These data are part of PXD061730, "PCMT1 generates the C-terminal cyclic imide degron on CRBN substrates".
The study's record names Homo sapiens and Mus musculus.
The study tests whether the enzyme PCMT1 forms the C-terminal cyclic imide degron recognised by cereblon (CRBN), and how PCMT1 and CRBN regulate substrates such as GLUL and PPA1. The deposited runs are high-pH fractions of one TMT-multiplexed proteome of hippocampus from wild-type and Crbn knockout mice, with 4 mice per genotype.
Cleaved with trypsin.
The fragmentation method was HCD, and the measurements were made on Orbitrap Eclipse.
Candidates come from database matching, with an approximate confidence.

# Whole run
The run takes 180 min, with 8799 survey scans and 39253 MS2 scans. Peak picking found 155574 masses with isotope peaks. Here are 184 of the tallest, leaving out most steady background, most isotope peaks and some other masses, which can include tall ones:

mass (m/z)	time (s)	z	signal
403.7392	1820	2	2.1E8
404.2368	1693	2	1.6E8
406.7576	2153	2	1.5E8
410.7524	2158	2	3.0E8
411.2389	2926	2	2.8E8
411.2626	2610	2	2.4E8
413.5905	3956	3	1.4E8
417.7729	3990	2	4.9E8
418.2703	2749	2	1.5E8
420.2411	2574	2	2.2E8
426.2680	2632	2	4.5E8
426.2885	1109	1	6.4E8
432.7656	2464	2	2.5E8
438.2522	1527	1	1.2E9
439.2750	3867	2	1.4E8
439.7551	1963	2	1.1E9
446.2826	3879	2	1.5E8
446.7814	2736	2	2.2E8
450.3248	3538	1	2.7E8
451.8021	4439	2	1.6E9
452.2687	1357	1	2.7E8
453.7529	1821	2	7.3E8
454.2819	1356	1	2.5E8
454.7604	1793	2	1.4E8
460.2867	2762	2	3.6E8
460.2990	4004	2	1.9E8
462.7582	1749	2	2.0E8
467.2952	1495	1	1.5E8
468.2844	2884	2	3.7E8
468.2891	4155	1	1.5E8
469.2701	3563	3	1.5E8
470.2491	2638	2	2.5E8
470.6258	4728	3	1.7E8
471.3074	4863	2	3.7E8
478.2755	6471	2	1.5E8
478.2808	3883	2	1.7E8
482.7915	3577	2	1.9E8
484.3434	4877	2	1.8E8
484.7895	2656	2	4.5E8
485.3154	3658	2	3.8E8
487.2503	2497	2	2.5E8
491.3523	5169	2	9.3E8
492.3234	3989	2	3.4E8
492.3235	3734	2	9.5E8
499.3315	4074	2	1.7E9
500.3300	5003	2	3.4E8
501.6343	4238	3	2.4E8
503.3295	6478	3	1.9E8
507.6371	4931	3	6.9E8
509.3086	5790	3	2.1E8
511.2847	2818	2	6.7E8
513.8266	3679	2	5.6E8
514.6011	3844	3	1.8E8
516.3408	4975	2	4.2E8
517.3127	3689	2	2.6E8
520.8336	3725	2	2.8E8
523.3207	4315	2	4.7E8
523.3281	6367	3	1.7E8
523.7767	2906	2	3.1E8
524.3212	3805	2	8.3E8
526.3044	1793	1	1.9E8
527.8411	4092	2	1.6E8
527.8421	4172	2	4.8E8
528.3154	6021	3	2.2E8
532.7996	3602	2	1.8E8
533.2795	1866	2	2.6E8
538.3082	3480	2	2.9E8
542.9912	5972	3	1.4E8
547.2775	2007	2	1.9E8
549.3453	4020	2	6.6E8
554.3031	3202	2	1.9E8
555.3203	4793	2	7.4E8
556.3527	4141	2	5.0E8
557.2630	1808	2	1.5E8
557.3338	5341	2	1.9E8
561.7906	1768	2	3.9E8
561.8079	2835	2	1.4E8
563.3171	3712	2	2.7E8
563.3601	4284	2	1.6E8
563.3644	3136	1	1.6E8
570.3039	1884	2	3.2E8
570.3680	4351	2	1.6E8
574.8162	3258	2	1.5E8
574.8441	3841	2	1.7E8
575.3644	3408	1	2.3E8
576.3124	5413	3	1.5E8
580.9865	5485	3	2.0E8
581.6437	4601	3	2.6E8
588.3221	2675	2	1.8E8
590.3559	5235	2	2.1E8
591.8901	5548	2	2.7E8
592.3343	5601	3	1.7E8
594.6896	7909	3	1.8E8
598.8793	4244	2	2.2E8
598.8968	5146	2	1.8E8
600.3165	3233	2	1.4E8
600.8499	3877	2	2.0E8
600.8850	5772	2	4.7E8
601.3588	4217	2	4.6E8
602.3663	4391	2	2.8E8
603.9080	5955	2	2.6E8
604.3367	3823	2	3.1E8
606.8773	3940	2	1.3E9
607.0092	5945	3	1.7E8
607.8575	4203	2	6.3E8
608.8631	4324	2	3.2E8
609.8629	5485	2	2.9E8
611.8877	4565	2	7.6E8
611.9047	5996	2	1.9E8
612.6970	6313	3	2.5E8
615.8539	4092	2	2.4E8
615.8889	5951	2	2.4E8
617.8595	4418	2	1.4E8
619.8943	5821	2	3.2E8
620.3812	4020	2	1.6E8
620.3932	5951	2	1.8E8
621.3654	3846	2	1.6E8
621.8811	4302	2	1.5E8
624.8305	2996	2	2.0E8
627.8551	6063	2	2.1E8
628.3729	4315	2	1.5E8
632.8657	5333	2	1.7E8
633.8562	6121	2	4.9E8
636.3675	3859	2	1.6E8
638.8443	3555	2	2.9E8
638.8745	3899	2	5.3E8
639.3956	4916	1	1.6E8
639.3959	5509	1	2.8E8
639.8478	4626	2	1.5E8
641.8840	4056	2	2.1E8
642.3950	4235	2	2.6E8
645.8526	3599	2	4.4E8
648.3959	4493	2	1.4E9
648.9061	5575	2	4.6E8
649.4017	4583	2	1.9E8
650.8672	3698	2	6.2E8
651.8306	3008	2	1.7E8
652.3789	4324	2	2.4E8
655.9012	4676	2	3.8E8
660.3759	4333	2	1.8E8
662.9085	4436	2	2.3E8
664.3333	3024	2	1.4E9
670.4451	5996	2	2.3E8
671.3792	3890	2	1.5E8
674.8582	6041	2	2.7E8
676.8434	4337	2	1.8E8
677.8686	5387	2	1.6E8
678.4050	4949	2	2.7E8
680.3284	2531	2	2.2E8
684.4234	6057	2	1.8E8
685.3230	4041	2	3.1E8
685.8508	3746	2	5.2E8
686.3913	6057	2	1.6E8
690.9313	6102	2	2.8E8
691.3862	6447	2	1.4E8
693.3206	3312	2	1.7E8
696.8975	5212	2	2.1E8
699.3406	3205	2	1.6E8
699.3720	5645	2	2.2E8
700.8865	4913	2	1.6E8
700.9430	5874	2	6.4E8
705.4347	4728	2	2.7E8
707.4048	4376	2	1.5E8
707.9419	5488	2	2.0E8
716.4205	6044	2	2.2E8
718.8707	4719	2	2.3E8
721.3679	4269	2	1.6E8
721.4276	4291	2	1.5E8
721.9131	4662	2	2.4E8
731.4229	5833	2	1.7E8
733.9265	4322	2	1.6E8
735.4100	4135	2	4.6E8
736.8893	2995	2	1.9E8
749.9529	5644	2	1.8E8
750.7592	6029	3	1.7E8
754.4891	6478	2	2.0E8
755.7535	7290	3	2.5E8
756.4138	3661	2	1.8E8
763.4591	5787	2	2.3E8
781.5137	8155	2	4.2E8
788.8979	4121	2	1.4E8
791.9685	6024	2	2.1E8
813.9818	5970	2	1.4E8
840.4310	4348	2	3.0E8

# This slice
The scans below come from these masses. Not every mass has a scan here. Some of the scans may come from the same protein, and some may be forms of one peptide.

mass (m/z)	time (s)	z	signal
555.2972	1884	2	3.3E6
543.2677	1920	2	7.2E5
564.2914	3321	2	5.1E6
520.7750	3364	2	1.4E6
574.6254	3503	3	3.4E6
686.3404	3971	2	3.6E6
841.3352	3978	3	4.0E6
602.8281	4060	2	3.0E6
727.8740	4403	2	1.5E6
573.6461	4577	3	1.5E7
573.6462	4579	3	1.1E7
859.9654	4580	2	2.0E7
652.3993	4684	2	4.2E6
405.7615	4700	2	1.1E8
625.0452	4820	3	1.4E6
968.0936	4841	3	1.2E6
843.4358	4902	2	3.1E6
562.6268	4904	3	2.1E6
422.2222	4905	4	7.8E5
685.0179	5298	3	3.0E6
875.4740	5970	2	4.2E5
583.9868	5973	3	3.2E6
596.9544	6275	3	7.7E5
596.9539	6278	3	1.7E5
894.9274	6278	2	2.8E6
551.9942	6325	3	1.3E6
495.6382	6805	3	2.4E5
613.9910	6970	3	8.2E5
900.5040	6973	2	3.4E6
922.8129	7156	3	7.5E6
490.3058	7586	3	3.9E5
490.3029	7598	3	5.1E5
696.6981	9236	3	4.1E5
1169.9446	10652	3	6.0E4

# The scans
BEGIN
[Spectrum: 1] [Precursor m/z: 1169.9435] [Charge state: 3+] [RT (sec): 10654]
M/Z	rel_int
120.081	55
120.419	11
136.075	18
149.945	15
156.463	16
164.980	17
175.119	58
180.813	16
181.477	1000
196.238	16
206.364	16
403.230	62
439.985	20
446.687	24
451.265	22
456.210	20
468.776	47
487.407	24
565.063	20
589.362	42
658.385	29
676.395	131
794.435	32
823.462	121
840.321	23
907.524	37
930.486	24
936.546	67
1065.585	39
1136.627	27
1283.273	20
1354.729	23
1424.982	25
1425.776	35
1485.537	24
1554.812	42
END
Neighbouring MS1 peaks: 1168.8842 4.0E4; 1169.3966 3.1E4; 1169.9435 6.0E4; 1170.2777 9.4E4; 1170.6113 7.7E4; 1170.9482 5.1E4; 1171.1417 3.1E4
Peaks accounted for: y1 = 175.119, y3 = 451.265, y6 = 794.435, y7 = 907.524, y9 = 1136.627, y11 = 1354.729, y12 = 1425.776, y13 = 1554.812, b3 = 589.362, b4 = 676.395, b5 = 823.462, b6 = 936.546, b7 = 1065.585, b4-H2O = 658.385, imm. F = 120.081, imm. Y = 136.075
ID: (tmtpro)-NGLSFIETSALDSTNVEAAFQTILTEIYR
Match confidence: 90%
Next best: none

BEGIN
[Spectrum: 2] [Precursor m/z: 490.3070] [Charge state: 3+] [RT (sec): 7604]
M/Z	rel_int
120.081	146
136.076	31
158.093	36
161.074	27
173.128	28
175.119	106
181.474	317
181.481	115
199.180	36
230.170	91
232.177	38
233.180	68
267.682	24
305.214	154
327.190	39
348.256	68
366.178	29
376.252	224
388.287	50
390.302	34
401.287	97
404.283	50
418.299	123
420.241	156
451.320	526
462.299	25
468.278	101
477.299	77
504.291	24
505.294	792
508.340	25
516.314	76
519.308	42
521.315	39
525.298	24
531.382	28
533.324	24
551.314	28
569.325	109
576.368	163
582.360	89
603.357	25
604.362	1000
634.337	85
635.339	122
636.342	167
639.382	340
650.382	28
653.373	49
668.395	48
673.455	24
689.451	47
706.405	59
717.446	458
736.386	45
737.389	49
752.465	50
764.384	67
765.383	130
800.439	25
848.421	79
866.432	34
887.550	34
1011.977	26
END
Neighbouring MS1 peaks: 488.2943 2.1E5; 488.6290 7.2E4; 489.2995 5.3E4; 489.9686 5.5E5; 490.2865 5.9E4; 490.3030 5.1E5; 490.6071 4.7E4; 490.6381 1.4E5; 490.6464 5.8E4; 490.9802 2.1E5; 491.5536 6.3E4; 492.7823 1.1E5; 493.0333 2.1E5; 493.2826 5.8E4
Peaks accounted for: y1 = 451.320, y2 = 582.360, y3 = 639.382, y4 = 752.465, b1 = 376.252, b2 = 505.294, b3 = 604.362, b4 = 717.446, b6 = 887.550, a1 = 348.256, a2 = 477.299, a3 = 576.368, a4 = 689.451, whole tag = 305.214
ID: (tmtpro)-AEVLLGMK(tmtpro)
Match confidence: 99%
Next best: none

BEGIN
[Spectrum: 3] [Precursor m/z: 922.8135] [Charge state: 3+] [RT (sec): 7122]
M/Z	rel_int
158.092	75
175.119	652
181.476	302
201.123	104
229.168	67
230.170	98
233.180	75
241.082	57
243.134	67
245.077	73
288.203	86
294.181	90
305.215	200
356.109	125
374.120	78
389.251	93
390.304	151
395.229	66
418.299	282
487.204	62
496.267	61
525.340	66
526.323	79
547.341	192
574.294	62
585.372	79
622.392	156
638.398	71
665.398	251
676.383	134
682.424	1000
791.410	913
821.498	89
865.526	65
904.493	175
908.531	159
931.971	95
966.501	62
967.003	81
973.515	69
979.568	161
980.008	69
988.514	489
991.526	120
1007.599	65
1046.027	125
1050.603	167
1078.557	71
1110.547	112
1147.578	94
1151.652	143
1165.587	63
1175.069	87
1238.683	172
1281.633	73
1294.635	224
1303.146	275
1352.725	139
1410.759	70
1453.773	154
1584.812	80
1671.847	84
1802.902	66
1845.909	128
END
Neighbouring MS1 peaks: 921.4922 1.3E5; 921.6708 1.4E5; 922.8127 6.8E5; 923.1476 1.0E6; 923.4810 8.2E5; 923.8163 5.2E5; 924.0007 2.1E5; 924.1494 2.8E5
Peaks accounted for: y1 = 175.119, y2 = 288.203, y3 = 389.251, y5 = 585.372, y6 = 682.424, y18(2+) = 931.971, y19(2+) = 988.514, y20(2+) = 1046.027, y21(2+) = 1110.547, y22(2+) = 1175.069, b1 = 418.299, b2 = 547.341, b3 = 676.383, b4 = 791.410, b5 = 904.493, b6 = 991.526, b7 = 1078.557, b8 = 1165.587, y1-NH3 = 158.092, y6-NH3 = 665.398, y7-NH3 = 821.498, y8-NH3 = 908.531, y9-NH3 = 979.568, y10-NH3 = 1050.603, y11-NH3 = 1151.652, y12-NH3 = 1238.683, y13-NH3 = 1352.725, y14-NH3 = 1453.773, y15-NH3 = 1584.812, y16-NH3 = 1671.847, y18-NH3 = 1845.909, y19-NH3(2+) = 980.008, b6-H2O = 973.515, b8-H2O = 1147.578, a1 = 390.304, int(IS) = 201.123, int(ED) = 245.077, int(PPV) = 294.181, int(EED-H2O) = 356.109, int(EED) = 374.120, int(PPVT) = 395.229, int(EEDI) = 487.204, whole tag = 305.215
ID: (tmtpro)-LEEDISSSMTNSTAASRPPVTLR
Match confidence: 99%
Next best: none

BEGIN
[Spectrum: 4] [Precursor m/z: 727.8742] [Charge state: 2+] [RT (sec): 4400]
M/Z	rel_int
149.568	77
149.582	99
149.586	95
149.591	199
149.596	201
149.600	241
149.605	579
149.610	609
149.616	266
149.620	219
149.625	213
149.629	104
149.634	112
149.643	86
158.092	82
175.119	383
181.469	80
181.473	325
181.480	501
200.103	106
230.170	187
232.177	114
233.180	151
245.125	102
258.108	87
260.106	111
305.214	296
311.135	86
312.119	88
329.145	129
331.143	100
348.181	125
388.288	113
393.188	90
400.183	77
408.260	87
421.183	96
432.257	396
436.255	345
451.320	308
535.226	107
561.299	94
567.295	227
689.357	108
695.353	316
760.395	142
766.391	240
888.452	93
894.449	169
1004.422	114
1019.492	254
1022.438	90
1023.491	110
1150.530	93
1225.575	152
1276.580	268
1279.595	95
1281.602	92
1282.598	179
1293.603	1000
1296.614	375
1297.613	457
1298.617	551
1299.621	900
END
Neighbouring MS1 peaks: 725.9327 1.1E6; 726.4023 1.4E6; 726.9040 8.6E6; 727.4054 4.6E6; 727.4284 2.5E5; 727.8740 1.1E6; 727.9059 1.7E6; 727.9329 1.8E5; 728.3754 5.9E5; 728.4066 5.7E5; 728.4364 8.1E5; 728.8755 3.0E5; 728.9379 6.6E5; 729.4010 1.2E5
Peaks accounted for: y1 = 175.119, y4 = 432.257, y5 = 561.299, y6 = 689.357, y7 = 760.395, y8 = 888.452, y9 = 1019.492, b1 = 436.255, b2 = 567.295, b3 = 695.353, b4 = 766.391, b5 = 894.449, b6 = 1023.491, y1-NH3 = 158.092, y2-NH3 = 245.125, a1 = 408.260, int(AQE-H2O) = 311.135, int(AQE) = 329.145, int(MQA) = 331.143, int(AQEA) = 400.183, whole tag = 305.214
ID: (tmtpro)-MMQAQEAVSR
Match confidence: 99%
Next best: none

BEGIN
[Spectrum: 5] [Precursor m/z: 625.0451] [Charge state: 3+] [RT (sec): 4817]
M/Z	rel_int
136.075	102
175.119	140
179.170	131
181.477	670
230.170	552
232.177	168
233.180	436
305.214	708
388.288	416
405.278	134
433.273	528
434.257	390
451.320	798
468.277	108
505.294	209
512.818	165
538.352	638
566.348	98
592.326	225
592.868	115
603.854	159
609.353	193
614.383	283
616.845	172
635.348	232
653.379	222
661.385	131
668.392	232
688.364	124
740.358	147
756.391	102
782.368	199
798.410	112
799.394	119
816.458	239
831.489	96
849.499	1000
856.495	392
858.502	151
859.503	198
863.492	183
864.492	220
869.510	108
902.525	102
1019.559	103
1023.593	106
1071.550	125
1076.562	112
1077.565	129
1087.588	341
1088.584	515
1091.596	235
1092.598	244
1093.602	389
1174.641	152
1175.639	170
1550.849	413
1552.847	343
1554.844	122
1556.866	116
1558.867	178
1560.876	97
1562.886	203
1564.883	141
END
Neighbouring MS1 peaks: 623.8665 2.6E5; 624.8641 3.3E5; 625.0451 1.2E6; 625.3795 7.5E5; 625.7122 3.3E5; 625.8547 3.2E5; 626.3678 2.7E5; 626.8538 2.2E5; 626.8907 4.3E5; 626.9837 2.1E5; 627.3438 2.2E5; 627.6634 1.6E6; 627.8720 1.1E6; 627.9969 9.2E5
Peaks accounted for: y1 = 451.320, y2 = 538.352, y3 = 653.379, y5 = 849.499, b1 = 434.257, b2 = 505.294, b3 = 592.326, b4(2+) = 512.818, b7(2+) = 668.392, y5-H2O = 831.489, whole tag = 305.214
ID: (tmtpro)-EASK(tmtpro)PVDSK(tmtpro)
Match confidence: 99%
Next best: none

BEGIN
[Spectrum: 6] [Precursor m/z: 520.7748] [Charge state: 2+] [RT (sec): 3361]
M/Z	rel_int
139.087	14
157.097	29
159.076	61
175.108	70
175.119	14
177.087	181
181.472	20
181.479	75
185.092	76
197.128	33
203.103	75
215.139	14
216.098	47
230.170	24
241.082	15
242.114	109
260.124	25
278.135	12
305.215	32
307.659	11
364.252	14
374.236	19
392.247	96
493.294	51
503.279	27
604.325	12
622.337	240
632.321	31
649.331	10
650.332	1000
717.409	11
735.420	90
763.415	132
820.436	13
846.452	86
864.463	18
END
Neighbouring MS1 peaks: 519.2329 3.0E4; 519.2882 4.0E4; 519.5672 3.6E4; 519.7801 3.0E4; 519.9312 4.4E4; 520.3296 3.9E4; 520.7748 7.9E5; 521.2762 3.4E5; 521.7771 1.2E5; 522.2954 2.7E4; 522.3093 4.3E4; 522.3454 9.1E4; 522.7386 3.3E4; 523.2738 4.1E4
Peaks accounted for: y2 = 177.087, y3 = 278.135, b1 = 392.247, b3 = 650.332, b4 = 763.415, b5 = 864.463, y2-H2O = 159.076, y3-H2O = 260.124, b2-H2O = 503.279, b3-H2O = 632.321, b5-H2O = 846.452, a1 = 364.252, a2 = 493.294, a3 = 622.337, a4 = 735.420, int(TT-CO) = 175.108, int(TT-H2O) = 185.092, int(IT-H2O) = 197.128, int(TT) = 203.103, int(IT) = 215.139, whole tag = 305.215
ID: (tmtpro)-SEEITTG
Match confidence: 95%
Next best: none

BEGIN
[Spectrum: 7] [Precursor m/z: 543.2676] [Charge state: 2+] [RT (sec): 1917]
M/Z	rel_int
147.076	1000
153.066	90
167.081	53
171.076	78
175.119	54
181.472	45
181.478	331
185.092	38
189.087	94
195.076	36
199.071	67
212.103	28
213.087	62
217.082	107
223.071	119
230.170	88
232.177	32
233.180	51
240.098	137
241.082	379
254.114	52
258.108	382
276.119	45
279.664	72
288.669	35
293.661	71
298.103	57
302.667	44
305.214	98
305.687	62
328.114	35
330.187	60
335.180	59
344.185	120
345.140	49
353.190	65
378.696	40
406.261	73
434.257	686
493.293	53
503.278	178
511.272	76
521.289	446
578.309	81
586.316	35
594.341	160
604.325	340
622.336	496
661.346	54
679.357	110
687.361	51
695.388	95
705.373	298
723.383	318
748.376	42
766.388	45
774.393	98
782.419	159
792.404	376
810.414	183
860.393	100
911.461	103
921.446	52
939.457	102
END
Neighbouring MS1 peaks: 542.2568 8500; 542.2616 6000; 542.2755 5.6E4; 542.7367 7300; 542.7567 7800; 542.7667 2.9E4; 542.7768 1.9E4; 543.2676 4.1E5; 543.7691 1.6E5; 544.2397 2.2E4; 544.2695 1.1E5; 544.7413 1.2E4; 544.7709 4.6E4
Peaks accounted for: y1 = 147.076, y2 = 276.119, b1 = 434.257, b2 = 521.289, b3 = 622.336, b4 = 723.383, b5 = 810.414, b6 = 939.457, y2-H2O = 258.108, y3-H2O = 345.140, b2-H2O = 503.278, b3-H2O = 604.325, b4-H2O = 705.373, b5-H2O = 792.404, b6-H2O = 921.446, a1 = 406.261, a2 = 493.293, a3 = 594.341, a4 = 695.388, a5 = 782.419, a6 = 911.461, int(ST-H2O) = 171.076, int(ST) = 189.087, int(SE-H2O) = 199.071, int(SE) = 217.082, whole tag = 305.214
ID: (tmtpro)-ESTTSEQ
Match confidence: 99%
Next best: none

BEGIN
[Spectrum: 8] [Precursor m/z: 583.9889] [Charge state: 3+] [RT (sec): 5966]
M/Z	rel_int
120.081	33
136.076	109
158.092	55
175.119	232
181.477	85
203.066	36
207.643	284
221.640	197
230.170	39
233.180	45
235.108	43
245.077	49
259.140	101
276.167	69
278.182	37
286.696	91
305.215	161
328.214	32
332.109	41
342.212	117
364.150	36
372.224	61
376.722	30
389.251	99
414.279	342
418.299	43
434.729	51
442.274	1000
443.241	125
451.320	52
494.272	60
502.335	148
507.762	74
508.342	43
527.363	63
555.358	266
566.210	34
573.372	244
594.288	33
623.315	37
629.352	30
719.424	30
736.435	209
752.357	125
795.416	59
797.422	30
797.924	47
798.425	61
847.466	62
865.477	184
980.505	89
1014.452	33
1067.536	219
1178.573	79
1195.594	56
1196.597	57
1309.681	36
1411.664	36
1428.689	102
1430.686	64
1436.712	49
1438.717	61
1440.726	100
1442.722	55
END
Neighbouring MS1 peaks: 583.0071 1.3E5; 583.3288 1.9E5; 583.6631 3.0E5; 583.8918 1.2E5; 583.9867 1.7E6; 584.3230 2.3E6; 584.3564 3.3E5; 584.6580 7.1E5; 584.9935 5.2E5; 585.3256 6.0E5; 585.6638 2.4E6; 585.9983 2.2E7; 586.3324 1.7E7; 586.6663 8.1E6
Peaks accounted for: y1 = 175.119, y2 = 276.167, y3 = 389.251, y4 = 502.335, y5 = 573.372, y6 = 736.435, y7 = 865.477, y8 = 980.505, y9 = 1067.536, y10 = 1195.594, b1 = 442.274, b1(2+) = 221.640, b2 = 555.358, b2(2+) = 278.182, b3(2+) = 342.212, b5(2+) = 443.241, b6(2+) = 507.762, y1-NH3 = 158.092, y2-NH3 = 259.140, y3-NH3 = 372.224, y7-H2O = 847.466, y10-NH3 = 1178.573, b4-H2O(2+) = 376.722, b5-NH3(2+) = 434.729, a1 = 414.279, a2 = 527.363, int(SD) = 203.066, int(YA) = 235.108, int(DE) = 245.077, int(SDE) = 332.109, int(EYA) = 364.150, imm. Y = 136.076, whole tag = 305.215, y10+i = 1196.597
ID: (tmtpro)-HLQSDEYALLTR
Match confidence: 99%
Next best: none
Looks chimeric with: (tmtpro)-K(tmtpro)FDEEFTAR [z=3] - y4 = 494.272, y5 = 623.315, y6 = 752.357, y8 = 1014.452

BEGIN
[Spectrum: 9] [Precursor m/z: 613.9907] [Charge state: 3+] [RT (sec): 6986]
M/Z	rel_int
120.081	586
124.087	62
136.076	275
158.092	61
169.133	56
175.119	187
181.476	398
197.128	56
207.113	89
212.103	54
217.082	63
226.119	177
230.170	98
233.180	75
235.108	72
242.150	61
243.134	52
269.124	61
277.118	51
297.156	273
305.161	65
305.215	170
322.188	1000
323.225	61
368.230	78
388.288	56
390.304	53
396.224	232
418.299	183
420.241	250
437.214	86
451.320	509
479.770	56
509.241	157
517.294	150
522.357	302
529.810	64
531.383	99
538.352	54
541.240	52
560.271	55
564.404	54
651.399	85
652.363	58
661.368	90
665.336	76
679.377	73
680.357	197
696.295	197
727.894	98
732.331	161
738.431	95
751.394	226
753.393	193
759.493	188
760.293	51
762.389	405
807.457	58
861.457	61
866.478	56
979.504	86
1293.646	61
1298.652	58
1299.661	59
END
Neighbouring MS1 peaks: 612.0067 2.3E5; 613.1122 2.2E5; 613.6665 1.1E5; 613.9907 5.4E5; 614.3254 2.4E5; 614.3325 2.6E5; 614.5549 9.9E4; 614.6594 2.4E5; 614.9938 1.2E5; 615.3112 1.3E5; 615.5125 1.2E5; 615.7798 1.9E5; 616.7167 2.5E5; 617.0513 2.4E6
Peaks accounted for: y1 = 175.119, y6 = 665.336, y7 = 762.389, y8 = 861.457, b1 = 420.241, b2 = 517.294, b3 = 680.357, b4 = 751.394, b6 = 979.504, y1-NH3 = 158.092, a3 = 652.363, int(PYALD) = 560.271, imm. F = 120.081, imm. Y = 136.076, whole tag = 305.215
ID: (tmtpro)-DPYALDVPNTAFGR
Match confidence: 90%
Next best: none

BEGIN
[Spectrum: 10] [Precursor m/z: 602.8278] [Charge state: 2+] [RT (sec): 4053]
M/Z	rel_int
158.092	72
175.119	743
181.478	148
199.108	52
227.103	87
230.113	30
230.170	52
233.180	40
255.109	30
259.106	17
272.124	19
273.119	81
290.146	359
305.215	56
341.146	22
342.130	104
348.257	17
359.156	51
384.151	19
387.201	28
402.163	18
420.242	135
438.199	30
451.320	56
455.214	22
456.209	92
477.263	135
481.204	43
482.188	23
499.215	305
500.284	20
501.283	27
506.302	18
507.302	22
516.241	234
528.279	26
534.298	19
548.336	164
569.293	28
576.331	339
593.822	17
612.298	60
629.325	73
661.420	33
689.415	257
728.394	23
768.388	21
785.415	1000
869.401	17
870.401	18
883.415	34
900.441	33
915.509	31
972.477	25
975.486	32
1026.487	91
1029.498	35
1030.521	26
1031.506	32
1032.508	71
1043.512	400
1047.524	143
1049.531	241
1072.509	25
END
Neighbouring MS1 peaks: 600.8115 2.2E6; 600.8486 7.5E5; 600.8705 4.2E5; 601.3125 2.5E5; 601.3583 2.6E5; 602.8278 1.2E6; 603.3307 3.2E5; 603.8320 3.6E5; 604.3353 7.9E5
Peaks accounted for: y1 = 175.119, y2 = 290.146, y4 = 516.241, y5 = 629.325, y6 = 728.394, y7 = 785.415, b1 = 420.242, b2 = 477.263, b3 = 576.331, b4 = 689.415, b6 = 915.509, y1-NH3 = 158.092, y2-NH3 = 273.119, y3-NH3 = 402.163, y4-NH3 = 499.215, y5-NH3 = 612.298, y7-NH3 = 768.388, a3 = 548.336, a4 = 661.420, precursor-H2O(2+) = 593.822, int(PE-CO) = 199.108, int(PE) = 227.103, int(PED) = 342.130, int(LPED) = 455.214, whole tag = 305.215
ID: (tmtpro)-DGVLPEDR
Match confidence: 99%
Next best: none

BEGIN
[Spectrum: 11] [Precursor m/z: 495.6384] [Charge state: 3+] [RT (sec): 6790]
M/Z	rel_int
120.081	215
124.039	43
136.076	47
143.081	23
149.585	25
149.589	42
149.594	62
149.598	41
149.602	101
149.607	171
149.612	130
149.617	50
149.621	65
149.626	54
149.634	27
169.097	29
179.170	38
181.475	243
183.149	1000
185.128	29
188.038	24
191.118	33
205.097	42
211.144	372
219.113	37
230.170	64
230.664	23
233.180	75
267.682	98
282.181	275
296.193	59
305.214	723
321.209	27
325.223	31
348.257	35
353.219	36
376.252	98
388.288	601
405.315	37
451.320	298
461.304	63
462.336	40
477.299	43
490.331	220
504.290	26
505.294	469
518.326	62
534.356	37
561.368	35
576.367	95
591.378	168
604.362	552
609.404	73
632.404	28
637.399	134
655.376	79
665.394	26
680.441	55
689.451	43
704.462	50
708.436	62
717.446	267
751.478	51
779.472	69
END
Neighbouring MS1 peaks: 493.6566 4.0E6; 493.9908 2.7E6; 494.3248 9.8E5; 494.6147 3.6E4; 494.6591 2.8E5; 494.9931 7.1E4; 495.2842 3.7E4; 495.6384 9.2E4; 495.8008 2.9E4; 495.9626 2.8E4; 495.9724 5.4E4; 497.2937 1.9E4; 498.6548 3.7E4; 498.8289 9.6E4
Relative to scan 2, this peptide measures about 15.99 Da heavier. Shared peaks include that scan's b1, b2, b3, b4 and y1. Shifted by that mass: scan 2's y3 to 655.376.
Peaks accounted for: y1 = 451.320, y3 = 655.376, b1 = 376.252, b2 = 505.294, b3 = 604.362, b4 = 717.446, y2-CH4SO = 534.356, y3-CH4SO = 591.378, y4-CH4SO = 704.462, a1 = 348.257, a2 = 477.299, a3 = 576.367, a4 = 689.451, whole tag = 305.214
ID: (tmtpro)-AEVLLGM(ox)K(tmtpro)
Match confidence: 98%
Next best: none

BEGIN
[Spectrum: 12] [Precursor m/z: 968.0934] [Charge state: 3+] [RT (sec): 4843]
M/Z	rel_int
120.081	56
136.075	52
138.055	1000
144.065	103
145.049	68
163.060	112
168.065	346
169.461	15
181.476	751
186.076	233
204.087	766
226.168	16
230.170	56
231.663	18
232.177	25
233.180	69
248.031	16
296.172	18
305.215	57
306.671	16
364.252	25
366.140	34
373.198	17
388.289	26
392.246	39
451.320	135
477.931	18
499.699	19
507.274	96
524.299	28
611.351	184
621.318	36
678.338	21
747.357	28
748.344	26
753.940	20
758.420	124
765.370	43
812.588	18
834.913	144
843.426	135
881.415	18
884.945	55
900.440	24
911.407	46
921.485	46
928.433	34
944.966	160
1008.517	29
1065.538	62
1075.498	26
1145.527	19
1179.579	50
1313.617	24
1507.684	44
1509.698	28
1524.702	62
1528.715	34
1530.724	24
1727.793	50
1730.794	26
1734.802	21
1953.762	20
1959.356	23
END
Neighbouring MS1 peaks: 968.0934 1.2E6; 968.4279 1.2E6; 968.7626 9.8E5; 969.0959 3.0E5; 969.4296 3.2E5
Peaks accounted for: y1 = 451.320, y2 = 611.351, y3 = 758.420, y4 = 921.485, y5 = 1008.517, y6 = 1065.538, y7 = 1179.579, b1 = 392.246, b2 = 507.274, b3 = 621.318, b4 = 678.338, b5 = 765.370, b6 = 928.433, b7 = 1075.498, b5-H2O = 747.357, b5-NH3 = 748.344, b6-NH3 = 911.407, a1 = 364.252, a6 = 900.440, oxonium HexNAc fragment = 138.055, oxonium HexNAc fragment = 144.065, oxonium HexNAc-2H2O = 168.065, oxonium HexNAc-H2O = 186.076, oxonium HexNAc = 204.087, oxonium HexHexNAc = 366.140, Y0(2+) = 843.426, Y1(2+) = 944.966, imm. F = 120.081, imm. Y = 136.075, whole tag = 305.215
ID: (tmtpro)-SDN(HexNAc2Hex5)GSYFC(cam)K(tmtpro)
Match confidence: 90%
Next best: none

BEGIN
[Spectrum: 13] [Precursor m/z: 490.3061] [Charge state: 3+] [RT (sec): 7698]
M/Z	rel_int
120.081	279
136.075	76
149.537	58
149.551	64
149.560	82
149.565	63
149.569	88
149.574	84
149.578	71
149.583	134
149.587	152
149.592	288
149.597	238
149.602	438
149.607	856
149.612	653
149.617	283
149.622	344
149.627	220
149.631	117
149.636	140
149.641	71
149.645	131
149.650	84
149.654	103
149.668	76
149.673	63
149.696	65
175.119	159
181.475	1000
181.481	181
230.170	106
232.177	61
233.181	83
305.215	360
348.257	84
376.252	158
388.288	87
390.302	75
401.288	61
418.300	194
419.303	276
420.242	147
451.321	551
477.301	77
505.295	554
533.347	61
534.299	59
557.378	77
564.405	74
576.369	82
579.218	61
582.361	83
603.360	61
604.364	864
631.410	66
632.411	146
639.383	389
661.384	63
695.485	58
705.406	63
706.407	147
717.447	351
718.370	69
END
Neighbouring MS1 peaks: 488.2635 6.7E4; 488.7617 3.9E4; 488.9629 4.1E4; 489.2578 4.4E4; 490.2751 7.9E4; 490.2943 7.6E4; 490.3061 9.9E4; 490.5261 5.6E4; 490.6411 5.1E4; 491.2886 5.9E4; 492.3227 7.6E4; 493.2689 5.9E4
The same precursor as scan 2, but 2 min later. The peaks in common include that scan's b1, b2, b3, b4, y1, y2 and y3.
Peaks accounted for: y1 = 451.321, y2 = 582.361, y3 = 639.383, b1 = 376.252, b2 = 505.295, b3 = 604.364, b4 = 717.447, a1 = 348.257, a2 = 477.301, a3 = 576.369, whole tag = 305.215
ID: (tmtpro)-AEVLLGMK(tmtpro)
Match confidence: 99%
Next best: none

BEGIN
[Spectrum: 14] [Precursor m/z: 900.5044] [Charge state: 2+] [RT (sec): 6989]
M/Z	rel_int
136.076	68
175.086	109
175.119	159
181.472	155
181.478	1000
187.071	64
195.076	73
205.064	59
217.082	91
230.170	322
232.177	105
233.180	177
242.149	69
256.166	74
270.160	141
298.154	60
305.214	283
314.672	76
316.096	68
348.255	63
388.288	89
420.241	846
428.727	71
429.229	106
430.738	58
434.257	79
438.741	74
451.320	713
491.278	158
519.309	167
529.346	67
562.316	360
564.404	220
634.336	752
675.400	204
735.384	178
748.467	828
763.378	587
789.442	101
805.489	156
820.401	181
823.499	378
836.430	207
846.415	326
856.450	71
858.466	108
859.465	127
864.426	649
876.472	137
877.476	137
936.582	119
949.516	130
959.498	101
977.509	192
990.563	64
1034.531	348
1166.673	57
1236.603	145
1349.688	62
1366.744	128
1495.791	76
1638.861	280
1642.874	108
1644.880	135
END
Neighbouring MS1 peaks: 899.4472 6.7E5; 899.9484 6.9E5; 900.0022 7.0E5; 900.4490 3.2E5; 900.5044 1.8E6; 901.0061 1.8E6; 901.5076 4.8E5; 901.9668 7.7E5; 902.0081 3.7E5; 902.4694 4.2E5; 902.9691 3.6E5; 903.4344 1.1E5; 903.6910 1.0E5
Peaks accounted for: y1 = 451.320, y2 = 564.404, y4 = 823.499, y5 = 936.582, y9 = 1366.744, b1 = 434.257, b2 = 491.278, b5 = 864.426, b6 = 977.509, b8 = 1236.603, b9 = 1349.688, y4-H2O = 805.489, b5-H2O = 846.415, b6-H2O = 959.498, a5 = 836.430, whole tag = 305.214
ID: (tmtpro)-EGVC(cam)NLQMLK(tmtpro)
Match confidence: 98%
Next best: none

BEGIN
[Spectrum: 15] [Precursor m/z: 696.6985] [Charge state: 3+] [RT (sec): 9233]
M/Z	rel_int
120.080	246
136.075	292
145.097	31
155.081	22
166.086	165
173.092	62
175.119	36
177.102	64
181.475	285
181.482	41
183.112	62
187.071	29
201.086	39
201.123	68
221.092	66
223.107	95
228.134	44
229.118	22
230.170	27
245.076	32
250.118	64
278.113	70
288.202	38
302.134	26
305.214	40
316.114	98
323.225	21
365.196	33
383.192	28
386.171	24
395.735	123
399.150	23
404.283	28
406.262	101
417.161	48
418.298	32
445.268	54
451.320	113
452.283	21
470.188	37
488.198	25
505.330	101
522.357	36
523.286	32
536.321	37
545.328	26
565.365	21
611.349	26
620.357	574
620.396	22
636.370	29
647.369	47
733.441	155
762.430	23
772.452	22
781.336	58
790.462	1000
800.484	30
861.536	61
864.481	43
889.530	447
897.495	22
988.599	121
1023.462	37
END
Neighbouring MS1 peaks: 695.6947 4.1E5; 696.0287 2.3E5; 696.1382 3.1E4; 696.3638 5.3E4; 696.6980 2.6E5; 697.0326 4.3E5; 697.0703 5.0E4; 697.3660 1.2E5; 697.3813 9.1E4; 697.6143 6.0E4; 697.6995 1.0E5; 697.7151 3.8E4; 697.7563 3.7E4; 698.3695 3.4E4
Peaks accounted for: y1 = 166.086, y2 = 223.107, y3 = 386.171, b1 = 406.262, b2 = 505.330, b3 = 620.357, b4 = 733.441, b5 = 790.462, b6 = 889.530, b7 = 988.599, b5-H2O = 772.452, a6 = 861.536, int(TA-CO) = 145.097, int(TA-H2O) = 155.081, int(TA) = 173.092, int(VT-H2O) = 183.112, int(DA) = 187.071, int(AE) = 201.086, int(VT) = 201.123, int(YG) = 221.092, int(LN) = 228.134, int(DI) = 229.118, int(ED) = 245.076, int(NY-CO) = 250.118, int(NY) = 278.113, int(TAE) = 302.134, int(AED) = 316.114, int(TAED) = 417.161, imm. F = 120.080, imm. Y = 136.075, whole tag = 305.214
ID: (tmtpro)-TVDIGVVTAEDALNYGF
Match confidence: 99%
Next best: none

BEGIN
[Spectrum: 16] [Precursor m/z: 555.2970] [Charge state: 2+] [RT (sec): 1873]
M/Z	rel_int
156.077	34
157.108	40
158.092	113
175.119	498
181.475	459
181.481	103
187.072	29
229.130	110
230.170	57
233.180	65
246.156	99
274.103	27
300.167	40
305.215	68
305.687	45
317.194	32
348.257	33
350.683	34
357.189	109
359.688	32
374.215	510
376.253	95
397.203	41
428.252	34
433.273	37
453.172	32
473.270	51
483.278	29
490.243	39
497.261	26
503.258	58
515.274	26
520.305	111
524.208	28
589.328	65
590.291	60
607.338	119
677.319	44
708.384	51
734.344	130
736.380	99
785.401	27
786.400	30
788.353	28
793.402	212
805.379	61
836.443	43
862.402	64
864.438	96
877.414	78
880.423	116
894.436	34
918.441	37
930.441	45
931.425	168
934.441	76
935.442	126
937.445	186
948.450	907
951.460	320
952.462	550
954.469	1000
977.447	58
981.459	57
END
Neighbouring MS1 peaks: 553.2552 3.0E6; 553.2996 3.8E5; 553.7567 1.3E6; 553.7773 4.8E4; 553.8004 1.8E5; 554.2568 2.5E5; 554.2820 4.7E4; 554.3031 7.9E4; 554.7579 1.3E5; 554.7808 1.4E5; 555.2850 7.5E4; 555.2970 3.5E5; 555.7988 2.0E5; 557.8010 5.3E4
Peaks accounted for: y1 = 175.119, y2 = 246.156, y3 = 317.194, y4 = 374.215, y5 = 503.258, y6 = 590.291, y7 = 677.319, y8 = 734.344, b1 = 376.253, b2 = 433.273, b3 = 520.305, b4 = 607.338, b5 = 736.380, b6 = 793.402, b7 = 864.438, y1-H2O = 157.108, y1-NH3 = 158.092, y2-NH3 = 229.130, y3-NH3 = 300.167, y4-NH3 = 357.189, b4-H2O = 589.328, a1 = 348.257, a5 = 708.384, a7 = 836.443, int(SEG) = 274.103, whole tag = 305.215
ID: (tmtpro)-AGSSEGAAR
Match confidence: 99%
Next best: none

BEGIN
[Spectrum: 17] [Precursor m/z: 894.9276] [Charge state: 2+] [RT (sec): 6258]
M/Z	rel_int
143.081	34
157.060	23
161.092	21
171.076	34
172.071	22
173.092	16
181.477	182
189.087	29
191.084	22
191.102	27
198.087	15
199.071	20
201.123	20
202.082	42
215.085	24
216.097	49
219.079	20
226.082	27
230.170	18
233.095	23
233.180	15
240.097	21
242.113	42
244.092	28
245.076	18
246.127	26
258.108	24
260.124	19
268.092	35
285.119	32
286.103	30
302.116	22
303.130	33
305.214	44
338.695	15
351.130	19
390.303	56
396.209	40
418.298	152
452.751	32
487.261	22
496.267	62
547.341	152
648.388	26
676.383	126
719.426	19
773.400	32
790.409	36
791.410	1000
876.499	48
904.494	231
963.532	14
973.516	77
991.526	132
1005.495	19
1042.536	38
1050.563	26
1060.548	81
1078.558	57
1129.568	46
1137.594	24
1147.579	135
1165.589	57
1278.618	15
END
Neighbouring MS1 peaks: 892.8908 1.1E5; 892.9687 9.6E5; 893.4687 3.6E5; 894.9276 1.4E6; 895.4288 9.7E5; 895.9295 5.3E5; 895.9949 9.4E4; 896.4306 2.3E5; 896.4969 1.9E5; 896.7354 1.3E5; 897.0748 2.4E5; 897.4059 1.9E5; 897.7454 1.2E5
Compared with scan 3, this peptide measures about 977.58 Da lighter. Shared peaks include scan 3's b1, b2, b3, b4, b5, b6, b7 and b8.
Peaks accounted for: y2 = 191.102, b1 = 418.298, b2 = 547.341, b3 = 676.383, b4 = 791.410, b5 = 904.494, b6 = 991.526, b7 = 1078.558, b8 = 1165.589, y2-H2O = 173.092, y3-H2O = 260.124, b4-H2O = 773.400, b6-H2O = 973.516, b7-H2O = 1060.548, b8-H2O = 1147.579, b9-H2O = 1278.618, a1 = 390.303, a3 = 648.388, a5 = 876.499, a6 = 963.532, a7 = 1050.563, a8 = 1137.594, int(ST-CO) = 161.092, int(ST-H2O) = 171.076, int(ST) = 189.087, int(SM-CO) = 191.084, int(TN-H2O) = 198.087, int(IS) = 201.123, int(NS) = 202.082, int(MT-H2O) = 215.085, int(TN) = 216.097, int(SM) = 219.079, int(MT) = 233.095, int(ED) = 245.076, int(TNS-H2O) = 285.119, int(TNS) = 303.130, whole tag = 305.214
ID: (tmtpro)-LEEDISSSMTNSTA
Match confidence: 99%
Next best: none

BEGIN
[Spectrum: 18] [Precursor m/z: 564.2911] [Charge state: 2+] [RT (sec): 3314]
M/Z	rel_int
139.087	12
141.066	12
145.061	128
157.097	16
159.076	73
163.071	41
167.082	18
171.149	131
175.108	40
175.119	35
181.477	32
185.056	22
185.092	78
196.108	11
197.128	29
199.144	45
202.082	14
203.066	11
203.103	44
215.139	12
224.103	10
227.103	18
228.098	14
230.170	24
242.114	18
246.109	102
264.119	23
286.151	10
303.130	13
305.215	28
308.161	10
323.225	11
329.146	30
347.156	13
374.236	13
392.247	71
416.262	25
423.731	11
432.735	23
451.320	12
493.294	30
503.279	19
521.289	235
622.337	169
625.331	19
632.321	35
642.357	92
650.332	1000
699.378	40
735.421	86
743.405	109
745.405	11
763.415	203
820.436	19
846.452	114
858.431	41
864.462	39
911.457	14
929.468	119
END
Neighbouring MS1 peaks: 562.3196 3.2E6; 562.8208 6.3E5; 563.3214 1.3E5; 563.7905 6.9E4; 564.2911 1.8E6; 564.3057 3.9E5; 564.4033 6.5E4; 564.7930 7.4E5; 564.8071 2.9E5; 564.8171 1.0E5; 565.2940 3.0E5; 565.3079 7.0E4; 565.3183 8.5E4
Against scan 6, the neutral mass is about 87.03 Da heavier. Recurring here: scan 6's b1, b3, b4 and b5. Moved by the same mass: that scan's y2 to 264.119 (y3 here).
Peaks accounted for: y2 = 163.071, y3 = 264.119, b1 = 392.247, b2 = 521.289, b3 = 650.332, b4 = 763.415, b5 = 864.462, y2-H2O = 145.061, y3-H2O = 246.109, y4-H2O = 347.156, b2-H2O = 503.279, b3-H2O = 632.321, b4-H2O = 745.405, b5-H2O = 846.452, a2 = 493.294, a3 = 622.337, a4 = 735.421, int(TG-H2O) = 141.066, int(TG) = 159.076, int(TT-CO) = 175.108, int(TT-H2O) = 185.092, int(IT-H2O) = 197.128, int(TT) = 203.103, int(IT) = 215.139, whole tag = 305.215
ID: (tmtpro)-SEEITTGS
Match confidence: 99%
Next best: none

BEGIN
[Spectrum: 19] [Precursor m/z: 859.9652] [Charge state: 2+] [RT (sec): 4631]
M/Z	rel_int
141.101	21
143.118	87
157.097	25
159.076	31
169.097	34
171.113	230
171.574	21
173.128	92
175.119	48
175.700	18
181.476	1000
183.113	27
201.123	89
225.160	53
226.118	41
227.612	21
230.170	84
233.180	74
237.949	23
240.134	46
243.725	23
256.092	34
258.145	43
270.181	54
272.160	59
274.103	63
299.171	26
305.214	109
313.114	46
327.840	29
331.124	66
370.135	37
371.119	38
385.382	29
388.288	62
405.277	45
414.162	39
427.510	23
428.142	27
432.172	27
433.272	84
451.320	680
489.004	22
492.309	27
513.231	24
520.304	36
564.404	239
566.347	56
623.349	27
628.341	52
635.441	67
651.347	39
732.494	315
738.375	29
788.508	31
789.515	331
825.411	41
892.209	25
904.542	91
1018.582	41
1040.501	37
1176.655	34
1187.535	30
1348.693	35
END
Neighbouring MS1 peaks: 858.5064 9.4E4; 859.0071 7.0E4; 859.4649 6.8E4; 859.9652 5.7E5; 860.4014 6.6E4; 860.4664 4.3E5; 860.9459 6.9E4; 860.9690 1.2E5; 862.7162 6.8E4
Peaks accounted for: y1 = 451.320, y2 = 566.347, b1 = 433.272, b2 = 520.304, b3 = 651.347, b4 = 738.375, b5 = 825.411, b7 = 1040.501, a1 = 405.277, a2 = 492.309, a3 = 623.349, whole tag = 305.214
ID: (tmtpro)-QSMSSQSLDK(tmtpro)
Match confidence: 99%
Next best: none

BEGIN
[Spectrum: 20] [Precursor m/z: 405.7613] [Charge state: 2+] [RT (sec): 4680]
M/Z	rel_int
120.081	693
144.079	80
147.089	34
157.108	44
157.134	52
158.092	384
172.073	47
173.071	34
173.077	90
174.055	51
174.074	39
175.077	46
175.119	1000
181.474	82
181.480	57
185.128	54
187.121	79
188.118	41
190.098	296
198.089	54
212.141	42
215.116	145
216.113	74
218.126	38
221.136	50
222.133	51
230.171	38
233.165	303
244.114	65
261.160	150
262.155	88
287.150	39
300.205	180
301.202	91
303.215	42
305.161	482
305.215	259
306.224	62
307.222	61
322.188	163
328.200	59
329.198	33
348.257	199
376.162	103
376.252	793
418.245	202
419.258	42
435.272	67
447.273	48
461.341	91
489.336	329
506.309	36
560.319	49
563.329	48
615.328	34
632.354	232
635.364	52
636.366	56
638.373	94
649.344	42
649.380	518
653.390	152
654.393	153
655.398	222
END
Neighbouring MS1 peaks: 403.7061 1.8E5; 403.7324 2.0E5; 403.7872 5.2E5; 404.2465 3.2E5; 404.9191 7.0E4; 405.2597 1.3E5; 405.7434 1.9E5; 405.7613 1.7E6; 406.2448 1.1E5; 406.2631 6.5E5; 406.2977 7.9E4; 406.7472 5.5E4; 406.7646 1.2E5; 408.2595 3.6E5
Peaks accounted for: no assignments
ID: no reliable match

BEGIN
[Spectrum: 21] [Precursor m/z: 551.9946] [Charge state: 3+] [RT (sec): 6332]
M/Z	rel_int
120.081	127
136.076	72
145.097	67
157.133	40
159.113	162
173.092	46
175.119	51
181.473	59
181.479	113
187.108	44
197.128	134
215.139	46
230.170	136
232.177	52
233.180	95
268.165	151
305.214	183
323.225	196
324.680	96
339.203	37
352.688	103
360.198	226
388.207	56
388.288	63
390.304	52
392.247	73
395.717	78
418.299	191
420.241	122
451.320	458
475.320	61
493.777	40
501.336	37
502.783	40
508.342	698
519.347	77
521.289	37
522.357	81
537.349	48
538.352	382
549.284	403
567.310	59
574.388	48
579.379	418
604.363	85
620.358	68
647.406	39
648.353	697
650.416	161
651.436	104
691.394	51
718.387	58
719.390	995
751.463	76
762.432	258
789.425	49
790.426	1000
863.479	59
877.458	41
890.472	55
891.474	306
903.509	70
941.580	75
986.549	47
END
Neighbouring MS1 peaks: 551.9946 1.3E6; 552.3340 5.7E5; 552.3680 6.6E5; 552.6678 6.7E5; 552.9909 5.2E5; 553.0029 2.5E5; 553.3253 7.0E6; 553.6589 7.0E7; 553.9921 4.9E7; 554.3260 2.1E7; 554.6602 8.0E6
Peaks accounted for: y1 = 451.320, y2 = 508.342, y3 = 579.379, y4 = 650.416, y5 = 751.463, b1 = 420.241, b2 = 549.284, b3 = 648.353, b4 = 719.390, b5 = 790.426, b6 = 903.509, b7-H2O = 986.549, a1 = 392.247, a2 = 521.289, a3 = 620.358, a4 = 691.394, a5 = 762.432, int(TA-CO) = 145.097, int(TA) = 173.092, int(LT-H2O) = 197.128, int(LT) = 215.139, whole tag = 305.214
ID: (tmtpro)-N(deam)EVAALTAAGK(tmtpro)
Match confidence: 99%
Next best: none

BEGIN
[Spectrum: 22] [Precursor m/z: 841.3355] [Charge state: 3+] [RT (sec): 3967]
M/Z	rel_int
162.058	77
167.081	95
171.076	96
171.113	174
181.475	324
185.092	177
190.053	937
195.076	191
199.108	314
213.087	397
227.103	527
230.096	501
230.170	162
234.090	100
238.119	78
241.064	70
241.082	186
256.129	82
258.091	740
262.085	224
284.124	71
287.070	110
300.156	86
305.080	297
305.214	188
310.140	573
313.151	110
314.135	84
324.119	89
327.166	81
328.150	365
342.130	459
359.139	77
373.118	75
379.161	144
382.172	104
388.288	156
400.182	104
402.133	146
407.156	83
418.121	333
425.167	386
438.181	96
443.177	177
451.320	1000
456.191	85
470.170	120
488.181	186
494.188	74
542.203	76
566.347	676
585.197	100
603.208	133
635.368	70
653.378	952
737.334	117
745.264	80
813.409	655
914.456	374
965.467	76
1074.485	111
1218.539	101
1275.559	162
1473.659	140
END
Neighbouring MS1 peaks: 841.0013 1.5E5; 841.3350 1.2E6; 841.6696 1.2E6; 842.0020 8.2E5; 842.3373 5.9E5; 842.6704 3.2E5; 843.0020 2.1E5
Peaks accounted for: y1 = 451.320, y2 = 566.347, y3 = 653.378, y4 = 813.409, y5 = 914.456, y6 = 1074.485, y8 = 1218.539, y9 = 1275.559, y11 = 1473.659, y11(2+) = 737.334, b1 = 190.053, b2 = 305.080, b3 = 402.133, y3-H2O = 635.368, b2-CH4SO = 241.082, b2-H2O = 287.070, a1 = 162.058, int(PTG-H2O) = 238.119, int(PTG) = 256.129, int(PET-H2O) = 310.140, int(PTGG) = 313.151, int(DPE-H2O) = 324.119, int(PET) = 328.150, int(DPE) = 342.130, int(TC(cam)P) = 359.139, int(PTGGS) = 400.182, int(C(cam)PC(cam)) = 418.121, int(DPET) = 443.177, int(PC(cam)PT) = 456.191, int(PETC(cam)) = 488.181, int(PETC(cam)PC(cam)) = 745.264, whole tag = 305.214
ID: (ac)-M(ox)DPETC(cam)PC(cam)PTGGSC(cam)TC(cam)SDK(tmtpro)
Match confidence: 99%
Next best: none

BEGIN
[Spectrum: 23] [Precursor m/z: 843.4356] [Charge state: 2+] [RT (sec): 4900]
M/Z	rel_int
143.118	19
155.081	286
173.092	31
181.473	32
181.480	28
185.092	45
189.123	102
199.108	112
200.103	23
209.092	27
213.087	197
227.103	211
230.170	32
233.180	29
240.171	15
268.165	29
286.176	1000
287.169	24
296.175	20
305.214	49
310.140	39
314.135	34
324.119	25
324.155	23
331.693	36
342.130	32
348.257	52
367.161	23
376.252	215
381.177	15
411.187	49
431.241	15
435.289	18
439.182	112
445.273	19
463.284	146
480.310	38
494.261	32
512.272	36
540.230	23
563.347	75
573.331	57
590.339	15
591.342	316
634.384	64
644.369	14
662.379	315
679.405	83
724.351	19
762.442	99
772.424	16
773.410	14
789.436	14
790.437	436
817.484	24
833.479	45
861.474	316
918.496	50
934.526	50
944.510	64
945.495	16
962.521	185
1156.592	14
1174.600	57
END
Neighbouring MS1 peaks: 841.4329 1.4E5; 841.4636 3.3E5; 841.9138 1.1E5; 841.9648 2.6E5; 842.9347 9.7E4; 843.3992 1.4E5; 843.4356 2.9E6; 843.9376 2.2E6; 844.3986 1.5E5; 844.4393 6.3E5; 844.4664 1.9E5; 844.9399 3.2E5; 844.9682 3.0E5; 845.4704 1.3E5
Peaks accounted for: y2 = 189.123, y3 = 286.176, y5 = 512.272, y7 = 724.351, b1 = 376.252, b2 = 463.284, b3 = 591.342, b4 = 662.379, b5 = 790.437, b6 = 861.474, b7 = 962.521, b9 = 1174.600, y3-H2O = 268.165, y5-H2O = 494.261, b2-H2O = 445.273, b3-H2O = 573.331, b4-H2O = 644.369, b5-H2O = 772.424, b5-NH3 = 773.410, b7-H2O = 944.510, b7-NH3 = 945.495, b9-H2O = 1156.592, a1 = 348.257, a2 = 435.289, a3 = 563.347, a4 = 634.384, a5 = 762.442, a6 = 833.479, a7 = 934.526, int(PG) = 155.081, int(AT) = 173.092, int(PD-CO) = 185.092, int(TP) = 199.108, int(QA) = 200.103, int(PE-H2O) = 209.092, int(PD) = 213.087, int(PE) = 227.103, int(PDP) = 310.140, int(TPD) = 314.135, int(DPE-H2O) = 324.119, int(PEP) = 324.155, int(DPE) = 342.130, int(PEPG) = 381.177, int(TPDP) = 411.187, int(PDPE) = 439.182, whole tag = 305.214
ID: (tmtpro)-ASQAQATPDPEPGL
Match confidence: 99%
Next best: none

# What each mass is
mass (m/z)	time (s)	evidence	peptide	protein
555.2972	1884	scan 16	(tmtpro)-AGSSEGAAR	Pnma8b
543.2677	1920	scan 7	(tmtpro)-ESTTSEQ	Atp5f1c
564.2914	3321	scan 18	(tmtpro)-SEEITTGS	Pea15
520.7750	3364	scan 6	(tmtpro)-SEEITTG	Pea15
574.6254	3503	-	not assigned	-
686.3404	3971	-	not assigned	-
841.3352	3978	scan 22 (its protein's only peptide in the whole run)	(ac)-M(ox)DPETC(cam)PC(cam)PTGGSC(cam)TC(cam)SDK(tmtpro)	Mt3 (rests on one peptide)
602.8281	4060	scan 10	(tmtpro)-DGVLPEDR	Mertk
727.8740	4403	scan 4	(tmtpro)-MMQAQEAVSR	Apba1 (or a close relative)
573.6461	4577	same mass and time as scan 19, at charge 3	(tmtpro)-QSMSSQSLDK(tmtpro)	Apba1
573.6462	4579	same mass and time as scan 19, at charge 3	(tmtpro)-QSMSSQSLDK(tmtpro)	Apba1
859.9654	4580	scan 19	(tmtpro)-QSMSSQSLDK(tmtpro)	Apba1
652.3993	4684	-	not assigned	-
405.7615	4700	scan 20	not assigned	-
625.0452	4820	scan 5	(tmtpro)-EASK(tmtpro)PVDSK(tmtpro)	Thsd7a
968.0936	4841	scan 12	(tmtpro)-SDN(HexNAc2Hex5)GSYFC(cam)K(tmtpro)	Mertk
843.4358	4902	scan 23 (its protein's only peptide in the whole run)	(tmtpro)-ASQAQATPDPEPGL	Gorasp1 (rests on one peptide)
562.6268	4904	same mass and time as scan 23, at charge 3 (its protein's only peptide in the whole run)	(tmtpro)-ASQAQATPDPEPGL	Gorasp1 (rests on one peptide)
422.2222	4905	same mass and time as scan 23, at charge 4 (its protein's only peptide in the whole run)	(tmtpro)-ASQAQATPDPEPGL	Gorasp1 (rests on one peptide)
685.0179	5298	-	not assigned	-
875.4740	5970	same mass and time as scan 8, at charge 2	(tmtpro)-HLQSDEYALLTR	Sv2c
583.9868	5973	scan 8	(tmtpro)-HLQSDEYALLTR	Sv2c
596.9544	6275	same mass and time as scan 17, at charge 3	(tmtpro)-LEEDISSSMTNSTA	Pcbp2
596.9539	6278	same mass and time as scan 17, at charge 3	(tmtpro)-LEEDISSSMTNSTA	Pcbp2
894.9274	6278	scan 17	(tmtpro)-LEEDISSSMTNSTA	Pcbp2
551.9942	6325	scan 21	(tmtpro)-N(deam)EVAALTAAGK(tmtpro)	Atp5f1c
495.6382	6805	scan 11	(tmtpro)-AEVLLGM(ox)K(tmtpro)	Thsd7a
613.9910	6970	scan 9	(tmtpro)-DPYALDVPNTAFGR	-
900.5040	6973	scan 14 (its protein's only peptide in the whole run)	(tmtpro)-EGVC(cam)NLQMLK(tmtpro)	Enthd1 (rests on one peptide)
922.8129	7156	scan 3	(tmtpro)-LEEDISSSMTNSTAASRPPVTLR	Pcbp2
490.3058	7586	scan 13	(tmtpro)-AEVLLGMK(tmtpro)	Thsd7a
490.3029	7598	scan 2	(tmtpro)-AEVLLGMK(tmtpro)	Thsd7a
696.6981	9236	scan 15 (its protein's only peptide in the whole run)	(tmtpro)-TVDIGVVTAEDALNYGF	Ndufs2 (rests on one peptide)
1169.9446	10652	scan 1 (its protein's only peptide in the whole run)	(tmtpro)-NGLSFIETSALDSTNVEAAFQTILTEIYR	Rab11a (rests on one peptide)

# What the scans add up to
- Scans 2, 5, 11 and 13: 2 peptides of Thrombospondin type-1 domain-containing protein 7A (Thsd7a, Q69ZU6). These scans cover residues 473-481 and 968-975 of its 1645 residues.
- Scans 3 and 17: 2 peptides of Poly(rC)-binding protein 2 (Pcbp2, Q61990). These scans cover residues 79-101 of its 362 residues.
- Scans 4 and 19: 2 peptides of Amyloid-beta A4 precursor protein-binding family A member 1 (Apba1, B2RUJ5). These scans cover residues 283-292 and 488-497 of its 842 residues. 1 of the peptides could also come from a close relative.
- Scans 6 and 18: 2 peptides of Astrocytic phosphoprotein PEA-15 (Pea15, Q62048). These scans cover residues 36-43 of its 130 residues.
- Scans 7 and 21: 2 peptides of ATP synthase F(1) complex subunit gamma, mitochondrial (Atp5f1c, Q91VR2). These scans cover residues 116-126 and 244-250 of its 298 residues.
- Scans 10 and 12: 2 peptides of Tyrosine-protein kinase Mer (Mertk, Q60805). These scans cover residues 163-171 and 949-956 of its 994 residues.